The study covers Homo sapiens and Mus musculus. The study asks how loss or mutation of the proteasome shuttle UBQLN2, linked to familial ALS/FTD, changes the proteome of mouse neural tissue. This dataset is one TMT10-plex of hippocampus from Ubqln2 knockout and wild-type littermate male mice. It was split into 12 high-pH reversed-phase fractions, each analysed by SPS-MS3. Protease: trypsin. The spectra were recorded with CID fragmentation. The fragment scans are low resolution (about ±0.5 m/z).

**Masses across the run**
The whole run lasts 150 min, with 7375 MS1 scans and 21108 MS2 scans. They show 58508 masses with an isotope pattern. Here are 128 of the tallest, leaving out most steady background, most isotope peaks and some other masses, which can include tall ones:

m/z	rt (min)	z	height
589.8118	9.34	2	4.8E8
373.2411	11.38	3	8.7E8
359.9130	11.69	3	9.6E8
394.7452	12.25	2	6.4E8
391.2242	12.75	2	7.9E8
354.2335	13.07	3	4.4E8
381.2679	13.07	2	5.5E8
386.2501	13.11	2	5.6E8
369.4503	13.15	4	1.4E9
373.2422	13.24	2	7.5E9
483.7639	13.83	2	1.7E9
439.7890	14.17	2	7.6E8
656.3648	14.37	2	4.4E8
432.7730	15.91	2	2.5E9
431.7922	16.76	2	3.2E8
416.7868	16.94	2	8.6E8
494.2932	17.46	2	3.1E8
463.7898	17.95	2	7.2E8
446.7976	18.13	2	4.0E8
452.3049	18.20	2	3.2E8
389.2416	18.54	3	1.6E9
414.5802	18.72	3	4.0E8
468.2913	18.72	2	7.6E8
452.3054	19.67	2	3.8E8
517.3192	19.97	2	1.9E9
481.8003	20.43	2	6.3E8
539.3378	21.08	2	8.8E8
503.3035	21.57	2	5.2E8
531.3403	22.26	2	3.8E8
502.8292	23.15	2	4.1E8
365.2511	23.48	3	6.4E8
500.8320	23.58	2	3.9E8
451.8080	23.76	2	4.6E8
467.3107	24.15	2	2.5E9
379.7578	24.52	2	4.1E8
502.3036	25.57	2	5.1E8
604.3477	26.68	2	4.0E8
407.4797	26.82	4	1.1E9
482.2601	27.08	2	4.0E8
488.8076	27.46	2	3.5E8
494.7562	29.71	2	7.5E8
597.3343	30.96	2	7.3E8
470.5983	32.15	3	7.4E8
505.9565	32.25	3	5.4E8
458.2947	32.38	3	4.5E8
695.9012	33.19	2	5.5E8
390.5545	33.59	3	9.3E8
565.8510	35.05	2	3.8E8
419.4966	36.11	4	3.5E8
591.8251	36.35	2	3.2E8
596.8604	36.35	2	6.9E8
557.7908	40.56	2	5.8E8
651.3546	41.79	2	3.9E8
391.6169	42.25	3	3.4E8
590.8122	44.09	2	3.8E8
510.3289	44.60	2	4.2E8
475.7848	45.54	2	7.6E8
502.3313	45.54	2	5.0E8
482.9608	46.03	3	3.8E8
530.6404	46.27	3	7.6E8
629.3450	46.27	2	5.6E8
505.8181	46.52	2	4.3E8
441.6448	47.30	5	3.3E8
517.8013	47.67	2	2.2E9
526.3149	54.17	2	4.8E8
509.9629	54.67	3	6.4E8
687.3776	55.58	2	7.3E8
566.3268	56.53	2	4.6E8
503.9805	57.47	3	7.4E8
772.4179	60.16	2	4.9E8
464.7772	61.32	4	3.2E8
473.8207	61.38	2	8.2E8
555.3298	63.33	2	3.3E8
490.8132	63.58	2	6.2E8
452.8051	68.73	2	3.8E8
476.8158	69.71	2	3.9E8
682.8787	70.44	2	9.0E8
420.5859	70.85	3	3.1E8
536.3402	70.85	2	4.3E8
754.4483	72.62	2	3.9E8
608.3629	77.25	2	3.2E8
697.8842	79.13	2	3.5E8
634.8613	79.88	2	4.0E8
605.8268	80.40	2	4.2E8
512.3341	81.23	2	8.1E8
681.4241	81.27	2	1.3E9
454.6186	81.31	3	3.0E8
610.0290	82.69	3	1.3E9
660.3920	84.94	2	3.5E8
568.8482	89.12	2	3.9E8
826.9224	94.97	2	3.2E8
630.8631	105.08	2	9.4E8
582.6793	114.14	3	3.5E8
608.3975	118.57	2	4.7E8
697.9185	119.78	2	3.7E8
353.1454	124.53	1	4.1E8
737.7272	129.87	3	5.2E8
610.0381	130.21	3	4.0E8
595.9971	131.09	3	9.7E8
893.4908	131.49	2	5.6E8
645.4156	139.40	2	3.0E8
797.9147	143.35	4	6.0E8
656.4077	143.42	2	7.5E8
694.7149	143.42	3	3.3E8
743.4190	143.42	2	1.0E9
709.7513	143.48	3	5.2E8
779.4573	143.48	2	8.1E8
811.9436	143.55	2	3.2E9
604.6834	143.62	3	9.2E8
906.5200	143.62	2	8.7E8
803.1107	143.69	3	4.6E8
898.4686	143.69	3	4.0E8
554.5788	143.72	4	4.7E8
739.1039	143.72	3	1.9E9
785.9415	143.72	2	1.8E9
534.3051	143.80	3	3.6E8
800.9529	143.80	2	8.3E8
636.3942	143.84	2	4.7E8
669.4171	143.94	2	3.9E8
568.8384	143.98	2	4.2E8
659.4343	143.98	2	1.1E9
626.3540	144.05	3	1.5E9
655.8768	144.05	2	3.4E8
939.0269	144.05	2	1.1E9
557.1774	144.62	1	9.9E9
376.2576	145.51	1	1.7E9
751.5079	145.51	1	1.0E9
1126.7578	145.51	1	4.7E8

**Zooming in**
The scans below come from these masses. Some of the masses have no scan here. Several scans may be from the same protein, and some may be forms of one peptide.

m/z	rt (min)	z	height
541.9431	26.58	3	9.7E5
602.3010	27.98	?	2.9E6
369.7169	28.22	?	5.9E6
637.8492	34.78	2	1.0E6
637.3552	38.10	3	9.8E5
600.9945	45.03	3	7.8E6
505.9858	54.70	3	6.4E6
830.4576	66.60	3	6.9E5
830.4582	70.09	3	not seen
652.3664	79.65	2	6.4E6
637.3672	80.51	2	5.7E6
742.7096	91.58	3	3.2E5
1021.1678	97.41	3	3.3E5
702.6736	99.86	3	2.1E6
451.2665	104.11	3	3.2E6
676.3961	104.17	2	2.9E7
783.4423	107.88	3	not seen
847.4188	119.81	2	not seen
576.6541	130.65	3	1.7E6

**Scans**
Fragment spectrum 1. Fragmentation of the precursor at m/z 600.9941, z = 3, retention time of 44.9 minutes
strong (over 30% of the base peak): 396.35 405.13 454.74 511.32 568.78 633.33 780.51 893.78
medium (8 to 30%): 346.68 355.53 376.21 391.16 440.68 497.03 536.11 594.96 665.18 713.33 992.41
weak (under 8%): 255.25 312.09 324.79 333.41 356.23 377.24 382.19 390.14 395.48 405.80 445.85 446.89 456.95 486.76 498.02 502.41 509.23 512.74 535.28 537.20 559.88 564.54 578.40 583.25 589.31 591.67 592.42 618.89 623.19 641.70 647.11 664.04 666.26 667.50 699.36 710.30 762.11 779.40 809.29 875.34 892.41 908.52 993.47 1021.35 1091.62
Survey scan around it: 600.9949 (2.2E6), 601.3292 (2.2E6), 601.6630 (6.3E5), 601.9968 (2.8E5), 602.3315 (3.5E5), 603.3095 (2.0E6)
Call: [+229.1629]-AAHNSVVIDEC[+57.0215]K[+229.1629]
Est. probability: 99%
Assignments:
312.09 → b4^2
346.68 → b5-H2O^2
355.53 → b5^2
376.21 → y1
377.24 → y1 13C
391.16 → y4^2
396.35 → b6-H2O^2
405.13 → b6^2
445.85 → b7-H2O^2
454.74 → b7^2
497.03 → y6^2
509.23 → b3
511.32 → b8^2
536.11 → y2
537.20 → y2 13C
568.78 → b9^2
594.96 → prec-H2O^3
633.33 → b10^2
665.18 → y3
666.26 → y3 13C
713.33 → b11^2
780.51 → y4
809.29 → b6
908.52 → b7
992.41 → y6
993.47 → y6 13C

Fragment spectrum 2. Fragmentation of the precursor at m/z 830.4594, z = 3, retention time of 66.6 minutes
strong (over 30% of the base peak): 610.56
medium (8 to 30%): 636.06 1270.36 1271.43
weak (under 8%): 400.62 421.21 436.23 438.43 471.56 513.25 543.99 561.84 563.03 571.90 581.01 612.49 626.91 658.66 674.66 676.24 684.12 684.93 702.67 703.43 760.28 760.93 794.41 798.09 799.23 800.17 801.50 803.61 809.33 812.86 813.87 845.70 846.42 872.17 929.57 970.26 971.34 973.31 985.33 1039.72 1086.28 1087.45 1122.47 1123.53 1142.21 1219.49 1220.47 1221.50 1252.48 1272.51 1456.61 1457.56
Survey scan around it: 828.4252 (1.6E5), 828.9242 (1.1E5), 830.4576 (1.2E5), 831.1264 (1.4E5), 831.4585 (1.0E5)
Call: [+229.1629]-HAPPPAAVN[+0.9840]GQPPPEPSAPAK[+229.1629]
Est. probability: 70%
Next best: [+229.1629]-HAPPPAAVNGQ[+0.9840]PPPEPSAPAK[+229.1629] (prob. 10%); something unlisted (prob. 20%)
The site of the modification is ambiguous.
Assignments under the best match:
436.23 → b7^2
543.99 → y3
561.84 → y9^2
610.56 → y10^2
636.06 → b11^2
702.67 → y12^2
760.28 → y13^2
799.23 → y6
970.26 → b8
971.34 → b8 13C
1219.49 → y10
1270.36 → b11

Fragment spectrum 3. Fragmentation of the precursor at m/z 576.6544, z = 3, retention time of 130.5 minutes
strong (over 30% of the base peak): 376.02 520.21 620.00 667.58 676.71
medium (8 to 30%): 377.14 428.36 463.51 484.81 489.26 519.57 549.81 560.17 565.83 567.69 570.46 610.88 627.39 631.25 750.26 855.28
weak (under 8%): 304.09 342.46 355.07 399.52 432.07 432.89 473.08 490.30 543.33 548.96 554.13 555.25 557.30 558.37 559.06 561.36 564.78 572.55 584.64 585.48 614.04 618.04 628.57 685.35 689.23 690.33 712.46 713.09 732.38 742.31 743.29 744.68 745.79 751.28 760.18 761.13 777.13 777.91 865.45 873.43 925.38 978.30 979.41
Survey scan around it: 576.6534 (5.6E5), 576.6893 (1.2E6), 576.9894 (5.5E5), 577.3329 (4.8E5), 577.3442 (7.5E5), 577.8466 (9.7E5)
Call: [+229.1629]-DLVQGLLEAQQER
Est. probability: 99%
Assignments:
304.09 → y2
428.36 → b6^2 or y7-H2O^2
432.07 → y3
484.81 → b7^2 or y8-H2O^2
549.81 → b8^2
557.30 → b3
560.17 → y4
631.25 → y5
685.35 → b4
742.31 → b5
760.18 → y6
855.28 → b6 or y7-H2O
873.43 → y7

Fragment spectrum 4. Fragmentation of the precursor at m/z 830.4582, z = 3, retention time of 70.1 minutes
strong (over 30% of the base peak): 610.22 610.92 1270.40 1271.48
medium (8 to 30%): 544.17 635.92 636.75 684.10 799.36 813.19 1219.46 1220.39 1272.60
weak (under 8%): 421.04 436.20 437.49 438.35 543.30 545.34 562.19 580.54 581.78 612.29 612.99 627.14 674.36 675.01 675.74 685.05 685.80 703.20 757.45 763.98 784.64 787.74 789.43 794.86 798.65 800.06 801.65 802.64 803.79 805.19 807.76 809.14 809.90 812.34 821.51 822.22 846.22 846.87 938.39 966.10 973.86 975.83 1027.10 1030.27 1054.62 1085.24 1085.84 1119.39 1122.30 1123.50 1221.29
Call: [+229.1629]-HAPPPAAVN[+0.9840]GQPPPEPSAPAK[+229.1629]
Est. probability: 98%
Assignments:
544.17 → y3
545.34 → y3 13C
610.22 → y10^2
635.92 → b11^2
684.10 → b12^2 or y5-H2O
799.36 → y6
1122.30 → y9
1219.46 → y10
1270.40 → b11

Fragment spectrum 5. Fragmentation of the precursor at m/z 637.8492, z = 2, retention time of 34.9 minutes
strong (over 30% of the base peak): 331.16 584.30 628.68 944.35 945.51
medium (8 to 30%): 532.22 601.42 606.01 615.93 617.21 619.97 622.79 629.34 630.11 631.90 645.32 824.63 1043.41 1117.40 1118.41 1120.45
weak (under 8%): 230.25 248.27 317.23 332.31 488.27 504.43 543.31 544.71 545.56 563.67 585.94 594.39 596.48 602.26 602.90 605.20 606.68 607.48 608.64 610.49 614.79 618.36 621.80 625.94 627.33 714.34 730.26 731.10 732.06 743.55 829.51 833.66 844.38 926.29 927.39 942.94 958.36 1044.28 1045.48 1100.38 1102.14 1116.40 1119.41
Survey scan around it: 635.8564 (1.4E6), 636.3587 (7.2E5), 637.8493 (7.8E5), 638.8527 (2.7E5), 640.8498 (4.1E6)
Call: [+229.1629]-SNTLPSDVGR
Est. probability: 99%
Assignments:
317.23 → b1
331.16 → y3
532.22 → b3
617.21 → a4
627.33 → b4-H2O
628.68 → prec-H2O^2
645.32 → b4
714.34 → a5
829.51 → b6
844.38 → y8
926.29 → b7-H2O
944.35 → b7
945.51 → b7 13C
958.36 → y9
1043.41 → b8
1044.28 → b8 13C
1100.38 → b9

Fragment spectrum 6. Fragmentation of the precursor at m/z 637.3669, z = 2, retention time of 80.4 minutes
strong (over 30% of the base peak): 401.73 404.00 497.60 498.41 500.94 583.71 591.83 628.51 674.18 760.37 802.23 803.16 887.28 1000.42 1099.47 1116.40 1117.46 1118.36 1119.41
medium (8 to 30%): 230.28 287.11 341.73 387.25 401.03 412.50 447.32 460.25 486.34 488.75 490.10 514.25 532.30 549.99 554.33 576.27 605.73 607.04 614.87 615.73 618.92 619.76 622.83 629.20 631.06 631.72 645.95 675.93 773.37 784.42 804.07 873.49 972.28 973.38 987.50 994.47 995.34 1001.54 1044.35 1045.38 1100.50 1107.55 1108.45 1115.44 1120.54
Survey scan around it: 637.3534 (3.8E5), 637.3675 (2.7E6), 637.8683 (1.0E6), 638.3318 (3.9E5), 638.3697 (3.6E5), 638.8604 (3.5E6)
Call: [+229.1629]-GNLC[+57.0215]VNLVR
Est. probability: 99%
Assignments:
287.11 → b1
387.25 → y3
401.03 → b2
486.34 → a3
500.94 → y4
514.25 → b3
628.51 → prec-H2O^2
674.18 → b4
760.37 → y6
773.37 → b5
873.49 → y7
887.28 → b6
987.50 → y8
1000.42 → b7
1001.54 → b7 13C
1099.47 → b8
1100.50 → b8 13C

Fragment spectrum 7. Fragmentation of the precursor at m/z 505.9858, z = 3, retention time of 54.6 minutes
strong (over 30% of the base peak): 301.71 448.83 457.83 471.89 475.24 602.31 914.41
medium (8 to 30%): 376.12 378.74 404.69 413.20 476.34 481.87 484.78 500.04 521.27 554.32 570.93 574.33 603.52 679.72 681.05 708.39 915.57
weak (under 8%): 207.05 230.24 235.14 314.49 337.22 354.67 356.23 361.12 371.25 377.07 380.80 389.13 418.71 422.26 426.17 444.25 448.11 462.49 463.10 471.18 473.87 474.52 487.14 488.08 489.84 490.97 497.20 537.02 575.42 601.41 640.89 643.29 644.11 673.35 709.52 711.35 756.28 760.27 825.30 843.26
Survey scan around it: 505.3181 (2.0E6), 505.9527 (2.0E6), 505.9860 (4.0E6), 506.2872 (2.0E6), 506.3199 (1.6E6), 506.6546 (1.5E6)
Call: [+229.1629]-PVQPGPHVVK[+229.1629]
Est. probability: 99%
Assignments:
376.12 → y1
377.07 → y1 13C
404.69 → y5^2
426.17 → b2
471.89 → b7^2
475.24 → y2
476.34 → y2 13C
481.87 → y7^2
500.04 → prec-H2O^3
521.27 → b8^2
554.32 → b3
570.93 → b9^2
574.33 → y3
575.42 → y3 13C
708.39 → b5
709.52 → b5 13C
711.35 → y4

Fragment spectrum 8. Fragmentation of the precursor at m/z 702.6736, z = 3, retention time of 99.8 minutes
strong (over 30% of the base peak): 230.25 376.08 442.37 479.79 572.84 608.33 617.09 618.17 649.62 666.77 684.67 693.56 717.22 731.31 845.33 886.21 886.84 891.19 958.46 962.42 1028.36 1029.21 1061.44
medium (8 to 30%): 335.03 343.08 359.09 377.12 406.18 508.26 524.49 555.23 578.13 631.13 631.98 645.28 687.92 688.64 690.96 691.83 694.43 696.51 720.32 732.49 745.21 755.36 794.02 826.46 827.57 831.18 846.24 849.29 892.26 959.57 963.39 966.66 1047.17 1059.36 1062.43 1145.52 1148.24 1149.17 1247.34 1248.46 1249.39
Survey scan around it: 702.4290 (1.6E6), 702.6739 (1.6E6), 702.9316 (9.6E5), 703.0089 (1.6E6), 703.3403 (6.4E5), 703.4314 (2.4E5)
Call: [+229.1629]-SPFGVQIGEAC[+57.0215]NPNAC[+57.0215]R
Est. probability: 99%
Assignments:
335.03 → y2
406.18 → y3
508.26 → b8^2
572.84 → b9^2
608.33 → b10^2
617.09 → y5
631.13 → y11^2
696.51 → prec-H2O^3
717.22 → b5
731.31 → y6
732.49 → y6 13C
745.21 → b12^2 or y13^2
794.02 → b13^2
845.33 → b6
846.24 → b6 13C
886.84 → b15^2
891.19 → y7
892.26 → y7 13C
958.46 → b7
959.57 → b7 13C
1148.24 → y10
1149.17 → y10 13C

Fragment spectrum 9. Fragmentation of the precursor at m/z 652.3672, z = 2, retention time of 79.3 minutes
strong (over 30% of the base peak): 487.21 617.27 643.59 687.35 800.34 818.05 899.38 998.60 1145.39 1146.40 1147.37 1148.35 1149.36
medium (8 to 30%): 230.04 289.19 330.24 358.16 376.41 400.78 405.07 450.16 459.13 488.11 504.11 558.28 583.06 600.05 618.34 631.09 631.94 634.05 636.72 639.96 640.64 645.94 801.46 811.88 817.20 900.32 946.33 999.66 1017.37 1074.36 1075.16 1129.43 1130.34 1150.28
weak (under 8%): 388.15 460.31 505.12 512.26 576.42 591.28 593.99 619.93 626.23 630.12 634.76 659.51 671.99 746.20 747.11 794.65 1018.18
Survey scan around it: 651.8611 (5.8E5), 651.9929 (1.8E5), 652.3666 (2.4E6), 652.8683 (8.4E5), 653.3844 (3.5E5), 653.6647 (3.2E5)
Call: [+229.1629]-GAEAELVVMR
Est. probability: 99%
Assignments:
330.24 → a2
358.16 → b2
388.15 → y3-NH3
405.07 → y3
459.13 → a3
487.21 → b3
488.11 → b3 13C
504.11 → y4
558.28 → b4
617.27 → y5
618.34 → y5 13C
643.59 → prec-H2O^2
687.35 → b5
746.20 → y6
800.34 → b6
801.46 → b6 13C
899.38 → b7
900.32 → b7 13C
946.33 → y8
998.60 → b8
999.66 → b8 13C
1017.37 → y9
1018.18 → y9 13C
1129.43 → b9
1130.34 → b9 13C

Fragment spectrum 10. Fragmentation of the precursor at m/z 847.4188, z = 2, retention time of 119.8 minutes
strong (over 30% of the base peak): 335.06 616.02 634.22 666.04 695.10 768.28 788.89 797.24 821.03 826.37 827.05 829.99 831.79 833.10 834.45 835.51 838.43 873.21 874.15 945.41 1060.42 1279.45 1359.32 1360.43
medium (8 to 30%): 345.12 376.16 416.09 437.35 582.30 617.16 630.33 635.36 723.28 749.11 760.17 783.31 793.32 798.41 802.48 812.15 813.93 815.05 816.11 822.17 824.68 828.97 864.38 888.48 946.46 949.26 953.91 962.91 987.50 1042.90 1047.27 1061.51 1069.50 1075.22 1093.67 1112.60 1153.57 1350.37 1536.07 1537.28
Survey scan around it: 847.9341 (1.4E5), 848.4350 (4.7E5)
Call: [+229.1629]-SLAESIDDALN[+0.9840]C[+57.0215]R
Est. probability: 30%
Next best: something unlisted (prob. 70%)
Assignments:
335.06 → y2
630.33 → b4
634.22 → y5
635.36 → y5 13C
749.11 → y6
838.43 → prec-H2O^2
864.38 → y7
945.41 → b7
946.46 → b7 13C
1060.42 → b8
1061.51 → b8 13C

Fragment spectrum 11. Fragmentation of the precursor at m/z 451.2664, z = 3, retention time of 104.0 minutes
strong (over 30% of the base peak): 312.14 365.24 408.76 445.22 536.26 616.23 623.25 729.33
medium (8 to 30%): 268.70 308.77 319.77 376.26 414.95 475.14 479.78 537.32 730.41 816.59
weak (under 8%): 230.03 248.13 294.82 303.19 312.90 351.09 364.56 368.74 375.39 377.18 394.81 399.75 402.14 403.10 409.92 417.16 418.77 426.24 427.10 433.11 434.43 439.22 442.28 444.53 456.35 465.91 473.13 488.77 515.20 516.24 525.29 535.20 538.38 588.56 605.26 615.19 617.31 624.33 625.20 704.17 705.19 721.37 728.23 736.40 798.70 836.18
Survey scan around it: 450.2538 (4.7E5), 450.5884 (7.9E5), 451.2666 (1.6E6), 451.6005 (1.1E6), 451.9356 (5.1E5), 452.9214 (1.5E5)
Call: [+229.1629]-ILC[+57.0215]ISC[+57.0215]K[+229.1629]
Est. probability: 95%
Assignments:
268.70 → y2^2
308.77 → b3^2
312.14 → y3^2
365.24 → b4^2
368.74 → y4^2
376.26 → y1
377.18 → y1 13C
408.76 → b5^2
445.22 → prec-H2O^3
456.35 → b2
479.78 → b6-H2O^2
488.77 → b6^2
536.26 → y2
537.32 → y2 13C
605.26 → y3-H2O
616.23 → b3
617.31 → b3 13C
623.25 → y3
624.33 → y3 13C
729.33 → b4
730.41 → b4 13C
736.40 → y4
816.59 → b5

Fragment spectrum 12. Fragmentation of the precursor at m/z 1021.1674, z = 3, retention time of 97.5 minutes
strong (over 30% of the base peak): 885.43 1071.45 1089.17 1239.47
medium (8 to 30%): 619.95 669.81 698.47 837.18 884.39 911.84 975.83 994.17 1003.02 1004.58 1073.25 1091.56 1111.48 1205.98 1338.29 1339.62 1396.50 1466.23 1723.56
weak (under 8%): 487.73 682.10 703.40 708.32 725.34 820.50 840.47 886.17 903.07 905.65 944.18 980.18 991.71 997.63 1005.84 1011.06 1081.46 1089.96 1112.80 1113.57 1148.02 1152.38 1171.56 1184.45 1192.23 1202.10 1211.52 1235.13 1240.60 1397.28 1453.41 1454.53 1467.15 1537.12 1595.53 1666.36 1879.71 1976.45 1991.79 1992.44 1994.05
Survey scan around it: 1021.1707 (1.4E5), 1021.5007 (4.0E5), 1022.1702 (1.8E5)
Call: [+229.1629]-GPSLSVDPEGAPSTAAGPGLPHGEGSTAC[+57.0215]R
Est. probability: 90%
Assignments:
487.73 → y9^2
669.81 → y13^2
698.47 → y14^2
837.18 → y8
885.43 → b7
911.84 → y19^2
975.83 → y21^2
1071.45 → y10
1089.17 → y23^2
1111.48 → b9
1112.80 → b22^2
1184.45 → y11
1205.98 → b24^2
1211.52 → a11
1239.47 → b11 or y26^2
1338.29 → y13
1339.62 → y28^2
1466.23 → y15
1467.15 → y15 13C
1595.53 → b15
1723.56 → b17

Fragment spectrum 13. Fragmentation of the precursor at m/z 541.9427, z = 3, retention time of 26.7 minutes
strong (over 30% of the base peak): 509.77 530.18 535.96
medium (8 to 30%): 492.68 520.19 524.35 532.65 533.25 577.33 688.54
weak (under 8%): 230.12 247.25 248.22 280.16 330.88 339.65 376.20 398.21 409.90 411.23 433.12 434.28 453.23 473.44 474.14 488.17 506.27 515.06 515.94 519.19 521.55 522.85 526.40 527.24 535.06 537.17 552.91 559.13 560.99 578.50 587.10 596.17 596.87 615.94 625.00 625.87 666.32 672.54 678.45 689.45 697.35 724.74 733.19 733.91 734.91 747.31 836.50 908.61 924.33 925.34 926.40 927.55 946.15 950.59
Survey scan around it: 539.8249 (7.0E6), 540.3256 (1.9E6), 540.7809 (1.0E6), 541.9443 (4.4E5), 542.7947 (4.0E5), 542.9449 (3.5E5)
Call: RDLMAC[+57.0215]AQTGSGK[+229.1629]
Est. probability: 99%
Assignments:
376.20 → y1
433.12 → y2
434.28 → y2 13C
519.19 → y8^2
520.19 → y3
524.35 → b9^2
535.96 → prec-H2O^3
577.33 → y4
578.50 → y4 13C
596.17 → b11^2
747.31 → b6
946.15 → b8

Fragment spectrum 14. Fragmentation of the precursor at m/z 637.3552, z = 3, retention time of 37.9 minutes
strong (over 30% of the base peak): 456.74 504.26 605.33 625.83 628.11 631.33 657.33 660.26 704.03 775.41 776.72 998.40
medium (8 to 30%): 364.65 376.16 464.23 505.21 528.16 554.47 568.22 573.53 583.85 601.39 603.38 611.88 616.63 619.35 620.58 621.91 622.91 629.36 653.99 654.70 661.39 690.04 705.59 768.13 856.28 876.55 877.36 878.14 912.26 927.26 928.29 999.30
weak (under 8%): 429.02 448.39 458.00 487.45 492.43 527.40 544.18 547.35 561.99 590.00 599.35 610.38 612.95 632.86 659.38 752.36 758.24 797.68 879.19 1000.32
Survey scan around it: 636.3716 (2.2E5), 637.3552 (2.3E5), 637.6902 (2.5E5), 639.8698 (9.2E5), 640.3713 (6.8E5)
Call: [+229.1629]-QVAEAQAAHDGVQK[+229.1629]
Est. probability: 99%
Assignments:
376.16 → y1
456.74 → y6^2
464.23 → b7^2
492.43 → y7^2
504.26 → y2
505.21 → y2 13C
528.16 → b3 or y8^2
568.22 → b9^2
603.38 → y3
625.83 → b10^2
631.33 → prec-H2O^3
654.70 → b11^2
657.33 → b4
660.26 → y4
661.39 → y4 13C
704.03 → b12^2
758.24 → y5-NH3
768.13 → b13^2 or y13-H2O^2
775.41 → y5
776.72 → y13^2
856.28 → b6
912.26 → y6
927.26 → b7
998.40 → b8
999.30 → b8 13C

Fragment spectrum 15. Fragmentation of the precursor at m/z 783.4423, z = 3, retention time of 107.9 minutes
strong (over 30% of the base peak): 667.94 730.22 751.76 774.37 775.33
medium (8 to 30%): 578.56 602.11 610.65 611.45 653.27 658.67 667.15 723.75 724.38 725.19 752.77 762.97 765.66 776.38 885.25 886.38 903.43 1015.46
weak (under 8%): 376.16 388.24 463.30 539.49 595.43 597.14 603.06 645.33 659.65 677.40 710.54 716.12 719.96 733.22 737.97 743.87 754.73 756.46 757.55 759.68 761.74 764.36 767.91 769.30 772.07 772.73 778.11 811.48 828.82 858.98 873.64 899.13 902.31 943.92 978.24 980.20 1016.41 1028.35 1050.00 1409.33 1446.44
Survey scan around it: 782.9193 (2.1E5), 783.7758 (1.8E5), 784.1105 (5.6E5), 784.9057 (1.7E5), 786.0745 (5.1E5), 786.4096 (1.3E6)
Call: [+229.1629]-HNLGINNNNILQPVDSK[+229.1629]
Est. probability: 99%
Assignments:
376.16 → y1
578.56 → y3
602.11 → b9-H2O^2 or b9-NH3^2
610.65 → b9^2
667.15 → b10^2
677.40 → y4
724.38 → b11^2
756.46 → y5-H2O
764.36 → b5
774.37 → y5
886.38 → b14^2
902.31 → y6
1015.46 → y7
1016.41 → y7 13C

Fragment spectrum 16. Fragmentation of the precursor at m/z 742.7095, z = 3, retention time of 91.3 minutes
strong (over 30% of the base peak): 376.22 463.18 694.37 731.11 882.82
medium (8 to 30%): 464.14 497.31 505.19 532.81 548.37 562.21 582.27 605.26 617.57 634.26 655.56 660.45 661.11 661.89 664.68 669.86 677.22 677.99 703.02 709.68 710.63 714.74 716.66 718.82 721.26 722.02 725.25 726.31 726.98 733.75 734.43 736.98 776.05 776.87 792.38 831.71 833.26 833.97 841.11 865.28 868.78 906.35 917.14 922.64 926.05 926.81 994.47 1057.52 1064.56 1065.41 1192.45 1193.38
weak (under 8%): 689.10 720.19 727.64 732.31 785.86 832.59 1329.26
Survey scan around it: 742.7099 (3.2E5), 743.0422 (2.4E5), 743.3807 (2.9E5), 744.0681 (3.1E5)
Call: [+229.1629]-EFVMQEAQQNDDVSK[+229.1629]
Est. probability: 99%
Assignments:
376.22 → y1
463.18 → y2
464.14 → y2 13C
532.81 → b7^2
562.21 → y3
582.27 → y8^2
605.26 → b3
617.57 → y9^2
661.11 → b9^2
677.22 → y4
792.38 → y5
882.82 → b13^2
906.35 → y6
1064.56 → b7
1065.41 → b7 13C
1192.45 → b8

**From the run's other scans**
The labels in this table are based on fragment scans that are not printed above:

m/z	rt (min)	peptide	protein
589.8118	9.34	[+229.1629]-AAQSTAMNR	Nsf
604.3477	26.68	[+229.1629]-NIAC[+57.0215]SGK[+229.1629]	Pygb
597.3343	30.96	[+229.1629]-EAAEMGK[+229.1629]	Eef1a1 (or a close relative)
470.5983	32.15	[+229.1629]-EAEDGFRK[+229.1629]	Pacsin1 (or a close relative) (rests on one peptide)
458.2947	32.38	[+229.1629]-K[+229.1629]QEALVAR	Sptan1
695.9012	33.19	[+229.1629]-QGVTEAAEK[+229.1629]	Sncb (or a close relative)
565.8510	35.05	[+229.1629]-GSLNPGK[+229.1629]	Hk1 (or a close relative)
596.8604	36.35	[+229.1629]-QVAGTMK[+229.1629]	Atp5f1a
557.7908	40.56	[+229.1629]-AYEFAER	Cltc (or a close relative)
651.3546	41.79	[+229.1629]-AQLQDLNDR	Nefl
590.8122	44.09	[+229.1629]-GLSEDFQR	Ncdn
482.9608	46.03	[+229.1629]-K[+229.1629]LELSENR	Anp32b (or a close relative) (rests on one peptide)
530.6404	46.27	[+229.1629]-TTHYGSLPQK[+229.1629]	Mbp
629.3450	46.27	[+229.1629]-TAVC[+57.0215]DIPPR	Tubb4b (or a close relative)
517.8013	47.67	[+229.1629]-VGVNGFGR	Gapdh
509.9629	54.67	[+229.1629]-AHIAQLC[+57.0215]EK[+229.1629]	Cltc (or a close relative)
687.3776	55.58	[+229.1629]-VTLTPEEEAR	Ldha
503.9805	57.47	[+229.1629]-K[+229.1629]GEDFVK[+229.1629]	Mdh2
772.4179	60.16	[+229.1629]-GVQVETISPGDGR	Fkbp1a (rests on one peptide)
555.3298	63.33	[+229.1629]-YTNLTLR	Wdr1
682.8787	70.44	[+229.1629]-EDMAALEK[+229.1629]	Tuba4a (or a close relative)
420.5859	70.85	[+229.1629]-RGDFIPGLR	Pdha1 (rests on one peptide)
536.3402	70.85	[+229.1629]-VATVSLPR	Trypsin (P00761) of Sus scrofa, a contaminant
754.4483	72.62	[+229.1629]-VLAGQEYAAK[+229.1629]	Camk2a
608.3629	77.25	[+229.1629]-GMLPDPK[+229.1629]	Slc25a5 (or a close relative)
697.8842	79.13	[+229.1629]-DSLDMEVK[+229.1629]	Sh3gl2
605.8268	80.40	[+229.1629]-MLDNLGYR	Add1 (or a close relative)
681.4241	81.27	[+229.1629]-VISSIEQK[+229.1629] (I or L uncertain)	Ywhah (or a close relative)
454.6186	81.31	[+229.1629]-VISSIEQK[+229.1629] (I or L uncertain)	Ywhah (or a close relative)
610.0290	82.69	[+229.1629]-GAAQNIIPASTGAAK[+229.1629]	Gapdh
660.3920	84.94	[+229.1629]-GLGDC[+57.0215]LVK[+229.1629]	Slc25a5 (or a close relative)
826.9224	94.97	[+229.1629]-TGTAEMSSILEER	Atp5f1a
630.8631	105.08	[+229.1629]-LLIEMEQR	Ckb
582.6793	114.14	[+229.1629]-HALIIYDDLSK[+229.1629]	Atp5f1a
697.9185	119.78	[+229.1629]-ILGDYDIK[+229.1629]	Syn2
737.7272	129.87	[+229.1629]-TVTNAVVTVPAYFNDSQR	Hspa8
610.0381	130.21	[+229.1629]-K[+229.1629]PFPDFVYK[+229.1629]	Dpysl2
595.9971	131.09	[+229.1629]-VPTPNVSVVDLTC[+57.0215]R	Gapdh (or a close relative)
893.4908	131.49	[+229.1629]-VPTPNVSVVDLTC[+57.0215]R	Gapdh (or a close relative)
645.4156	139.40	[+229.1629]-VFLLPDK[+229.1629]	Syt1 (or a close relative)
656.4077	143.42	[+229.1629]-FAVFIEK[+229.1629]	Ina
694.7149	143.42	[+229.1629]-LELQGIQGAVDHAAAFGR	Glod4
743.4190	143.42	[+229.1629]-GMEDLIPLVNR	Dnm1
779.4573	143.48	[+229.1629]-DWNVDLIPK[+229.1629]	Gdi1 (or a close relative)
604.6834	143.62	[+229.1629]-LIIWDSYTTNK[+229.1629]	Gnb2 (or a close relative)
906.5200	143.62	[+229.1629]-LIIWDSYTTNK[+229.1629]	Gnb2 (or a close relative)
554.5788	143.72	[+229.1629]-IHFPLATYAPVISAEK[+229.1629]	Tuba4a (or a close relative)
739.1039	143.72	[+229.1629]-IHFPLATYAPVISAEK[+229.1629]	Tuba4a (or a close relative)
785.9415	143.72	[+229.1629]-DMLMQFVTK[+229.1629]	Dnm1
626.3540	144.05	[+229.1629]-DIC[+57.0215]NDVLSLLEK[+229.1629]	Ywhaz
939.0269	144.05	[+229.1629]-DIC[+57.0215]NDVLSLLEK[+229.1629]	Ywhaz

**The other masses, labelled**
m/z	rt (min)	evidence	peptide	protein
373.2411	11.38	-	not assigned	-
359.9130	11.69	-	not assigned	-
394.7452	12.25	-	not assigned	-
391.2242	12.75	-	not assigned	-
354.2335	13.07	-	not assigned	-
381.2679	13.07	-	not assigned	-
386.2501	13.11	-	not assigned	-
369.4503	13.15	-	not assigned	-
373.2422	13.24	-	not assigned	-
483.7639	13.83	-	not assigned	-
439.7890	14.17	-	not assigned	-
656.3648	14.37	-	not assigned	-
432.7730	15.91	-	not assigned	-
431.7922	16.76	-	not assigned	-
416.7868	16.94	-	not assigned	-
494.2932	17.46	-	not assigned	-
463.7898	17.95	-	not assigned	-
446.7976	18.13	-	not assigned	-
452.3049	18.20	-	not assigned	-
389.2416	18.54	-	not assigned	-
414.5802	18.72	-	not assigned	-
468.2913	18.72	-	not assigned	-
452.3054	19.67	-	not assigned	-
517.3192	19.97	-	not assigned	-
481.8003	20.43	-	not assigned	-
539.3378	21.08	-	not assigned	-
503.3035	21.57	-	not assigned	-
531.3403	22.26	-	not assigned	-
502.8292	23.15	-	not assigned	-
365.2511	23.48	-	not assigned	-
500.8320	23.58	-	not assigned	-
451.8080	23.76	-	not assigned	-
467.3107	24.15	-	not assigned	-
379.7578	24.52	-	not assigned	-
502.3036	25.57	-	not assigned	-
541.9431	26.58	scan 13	RDLMAC[+57.0215]AQTGSGK[+229.1629]	Ddx3x (or a close relative)
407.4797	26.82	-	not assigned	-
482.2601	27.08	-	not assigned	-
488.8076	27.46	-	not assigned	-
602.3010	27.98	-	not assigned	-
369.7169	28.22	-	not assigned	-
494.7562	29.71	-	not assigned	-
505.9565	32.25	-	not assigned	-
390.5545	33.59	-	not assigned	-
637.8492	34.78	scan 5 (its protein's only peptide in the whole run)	[+229.1629]-SNTLPSDVGR	Grip1 (rests on one peptide)
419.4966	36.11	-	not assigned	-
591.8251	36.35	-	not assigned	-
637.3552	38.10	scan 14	[+229.1629]-QVAEAQAAHDGVQK[+229.1629]	Crocc2
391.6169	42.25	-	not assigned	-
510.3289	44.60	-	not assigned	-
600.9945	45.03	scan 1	[+229.1629]-AAHNSVVIDEC[+57.0215]K[+229.1629]	Slc1a2
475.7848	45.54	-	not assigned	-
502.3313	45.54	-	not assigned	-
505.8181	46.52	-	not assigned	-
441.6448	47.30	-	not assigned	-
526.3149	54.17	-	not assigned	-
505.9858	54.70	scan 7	[+229.1629]-PVQPGPHVVK[+229.1629]	Flnb
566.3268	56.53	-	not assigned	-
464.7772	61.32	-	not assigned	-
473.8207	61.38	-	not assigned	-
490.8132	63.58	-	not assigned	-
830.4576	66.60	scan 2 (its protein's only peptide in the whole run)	[+229.1629]-HAPPPAAVN[+0.9840]GQPPPEPSAPAK[+229.1629] (uncertain)	Larp1, if the peptide is right (rests on one peptide)
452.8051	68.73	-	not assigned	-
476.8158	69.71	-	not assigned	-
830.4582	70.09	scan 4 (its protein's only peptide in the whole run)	[+229.1629]-HAPPPAAVN[+0.9840]GQPPPEPSAPAK[+229.1629]	Larp1 (rests on one peptide)
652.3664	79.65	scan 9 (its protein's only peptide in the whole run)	[+229.1629]-GAEAELVVMR	Mast3 (rests on one peptide)
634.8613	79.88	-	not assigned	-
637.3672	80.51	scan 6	[+229.1629]-GNLC[+57.0215]VNLVR	C1qb
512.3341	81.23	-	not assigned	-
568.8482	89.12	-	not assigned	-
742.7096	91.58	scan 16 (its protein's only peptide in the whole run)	[+229.1629]-EFVMQEAQQNDDVSK[+229.1629]	PPP4R3A (rests on one peptide)
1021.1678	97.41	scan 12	[+229.1629]-GPSLSVDPEGAPSTAAGPGLPHGEGSTAC[+57.0215]R	Cacna1b
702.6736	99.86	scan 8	[+229.1629]-SPFGVQIGEAC[+57.0215]NPNAC[+57.0215]R	Flnb
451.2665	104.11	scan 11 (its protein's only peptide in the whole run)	[+229.1629]-ILC[+57.0215]ISC[+57.0215]K[+229.1629]	Scn1b (rests on one peptide)
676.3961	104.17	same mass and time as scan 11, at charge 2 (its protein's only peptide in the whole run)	[+229.1629]-ILC[+57.0215]ISC[+57.0215]K[+229.1629]	Scn1b (rests on one peptide)
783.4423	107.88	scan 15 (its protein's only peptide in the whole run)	[+229.1629]-HNLGINNNNILQPVDSK[+229.1629]	Maco1 (rests on one peptide)
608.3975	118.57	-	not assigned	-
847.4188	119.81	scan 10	[+229.1629]-SLAESIDDALN[+0.9840]C[+57.0215]R (only a guess)	Iqsec1, if the peptide is right
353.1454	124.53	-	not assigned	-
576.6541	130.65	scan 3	[+229.1629]-DLVQGLLEAQQER	Crocc2
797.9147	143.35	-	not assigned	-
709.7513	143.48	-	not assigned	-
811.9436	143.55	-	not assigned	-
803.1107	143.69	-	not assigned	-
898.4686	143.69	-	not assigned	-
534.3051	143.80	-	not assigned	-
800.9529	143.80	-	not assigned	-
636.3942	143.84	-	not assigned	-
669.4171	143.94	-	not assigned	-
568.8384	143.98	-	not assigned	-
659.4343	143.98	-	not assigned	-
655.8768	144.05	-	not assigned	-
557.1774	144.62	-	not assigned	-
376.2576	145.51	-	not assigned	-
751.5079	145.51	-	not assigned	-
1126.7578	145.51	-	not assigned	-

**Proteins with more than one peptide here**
- Scans 3 and 14: 2 peptides of Ciliary rootlet coiled-coil protein 2 (Crocc2, F6XLV1). These scans cover residues 1220-1233 and 1400-1412 of its 1638 residues.
- Scans 7 and 8: 2 peptides of Filamin-B (Flnb, Q80X90). These scans cover residues 420-429 and 440-456 of its 2602 residues.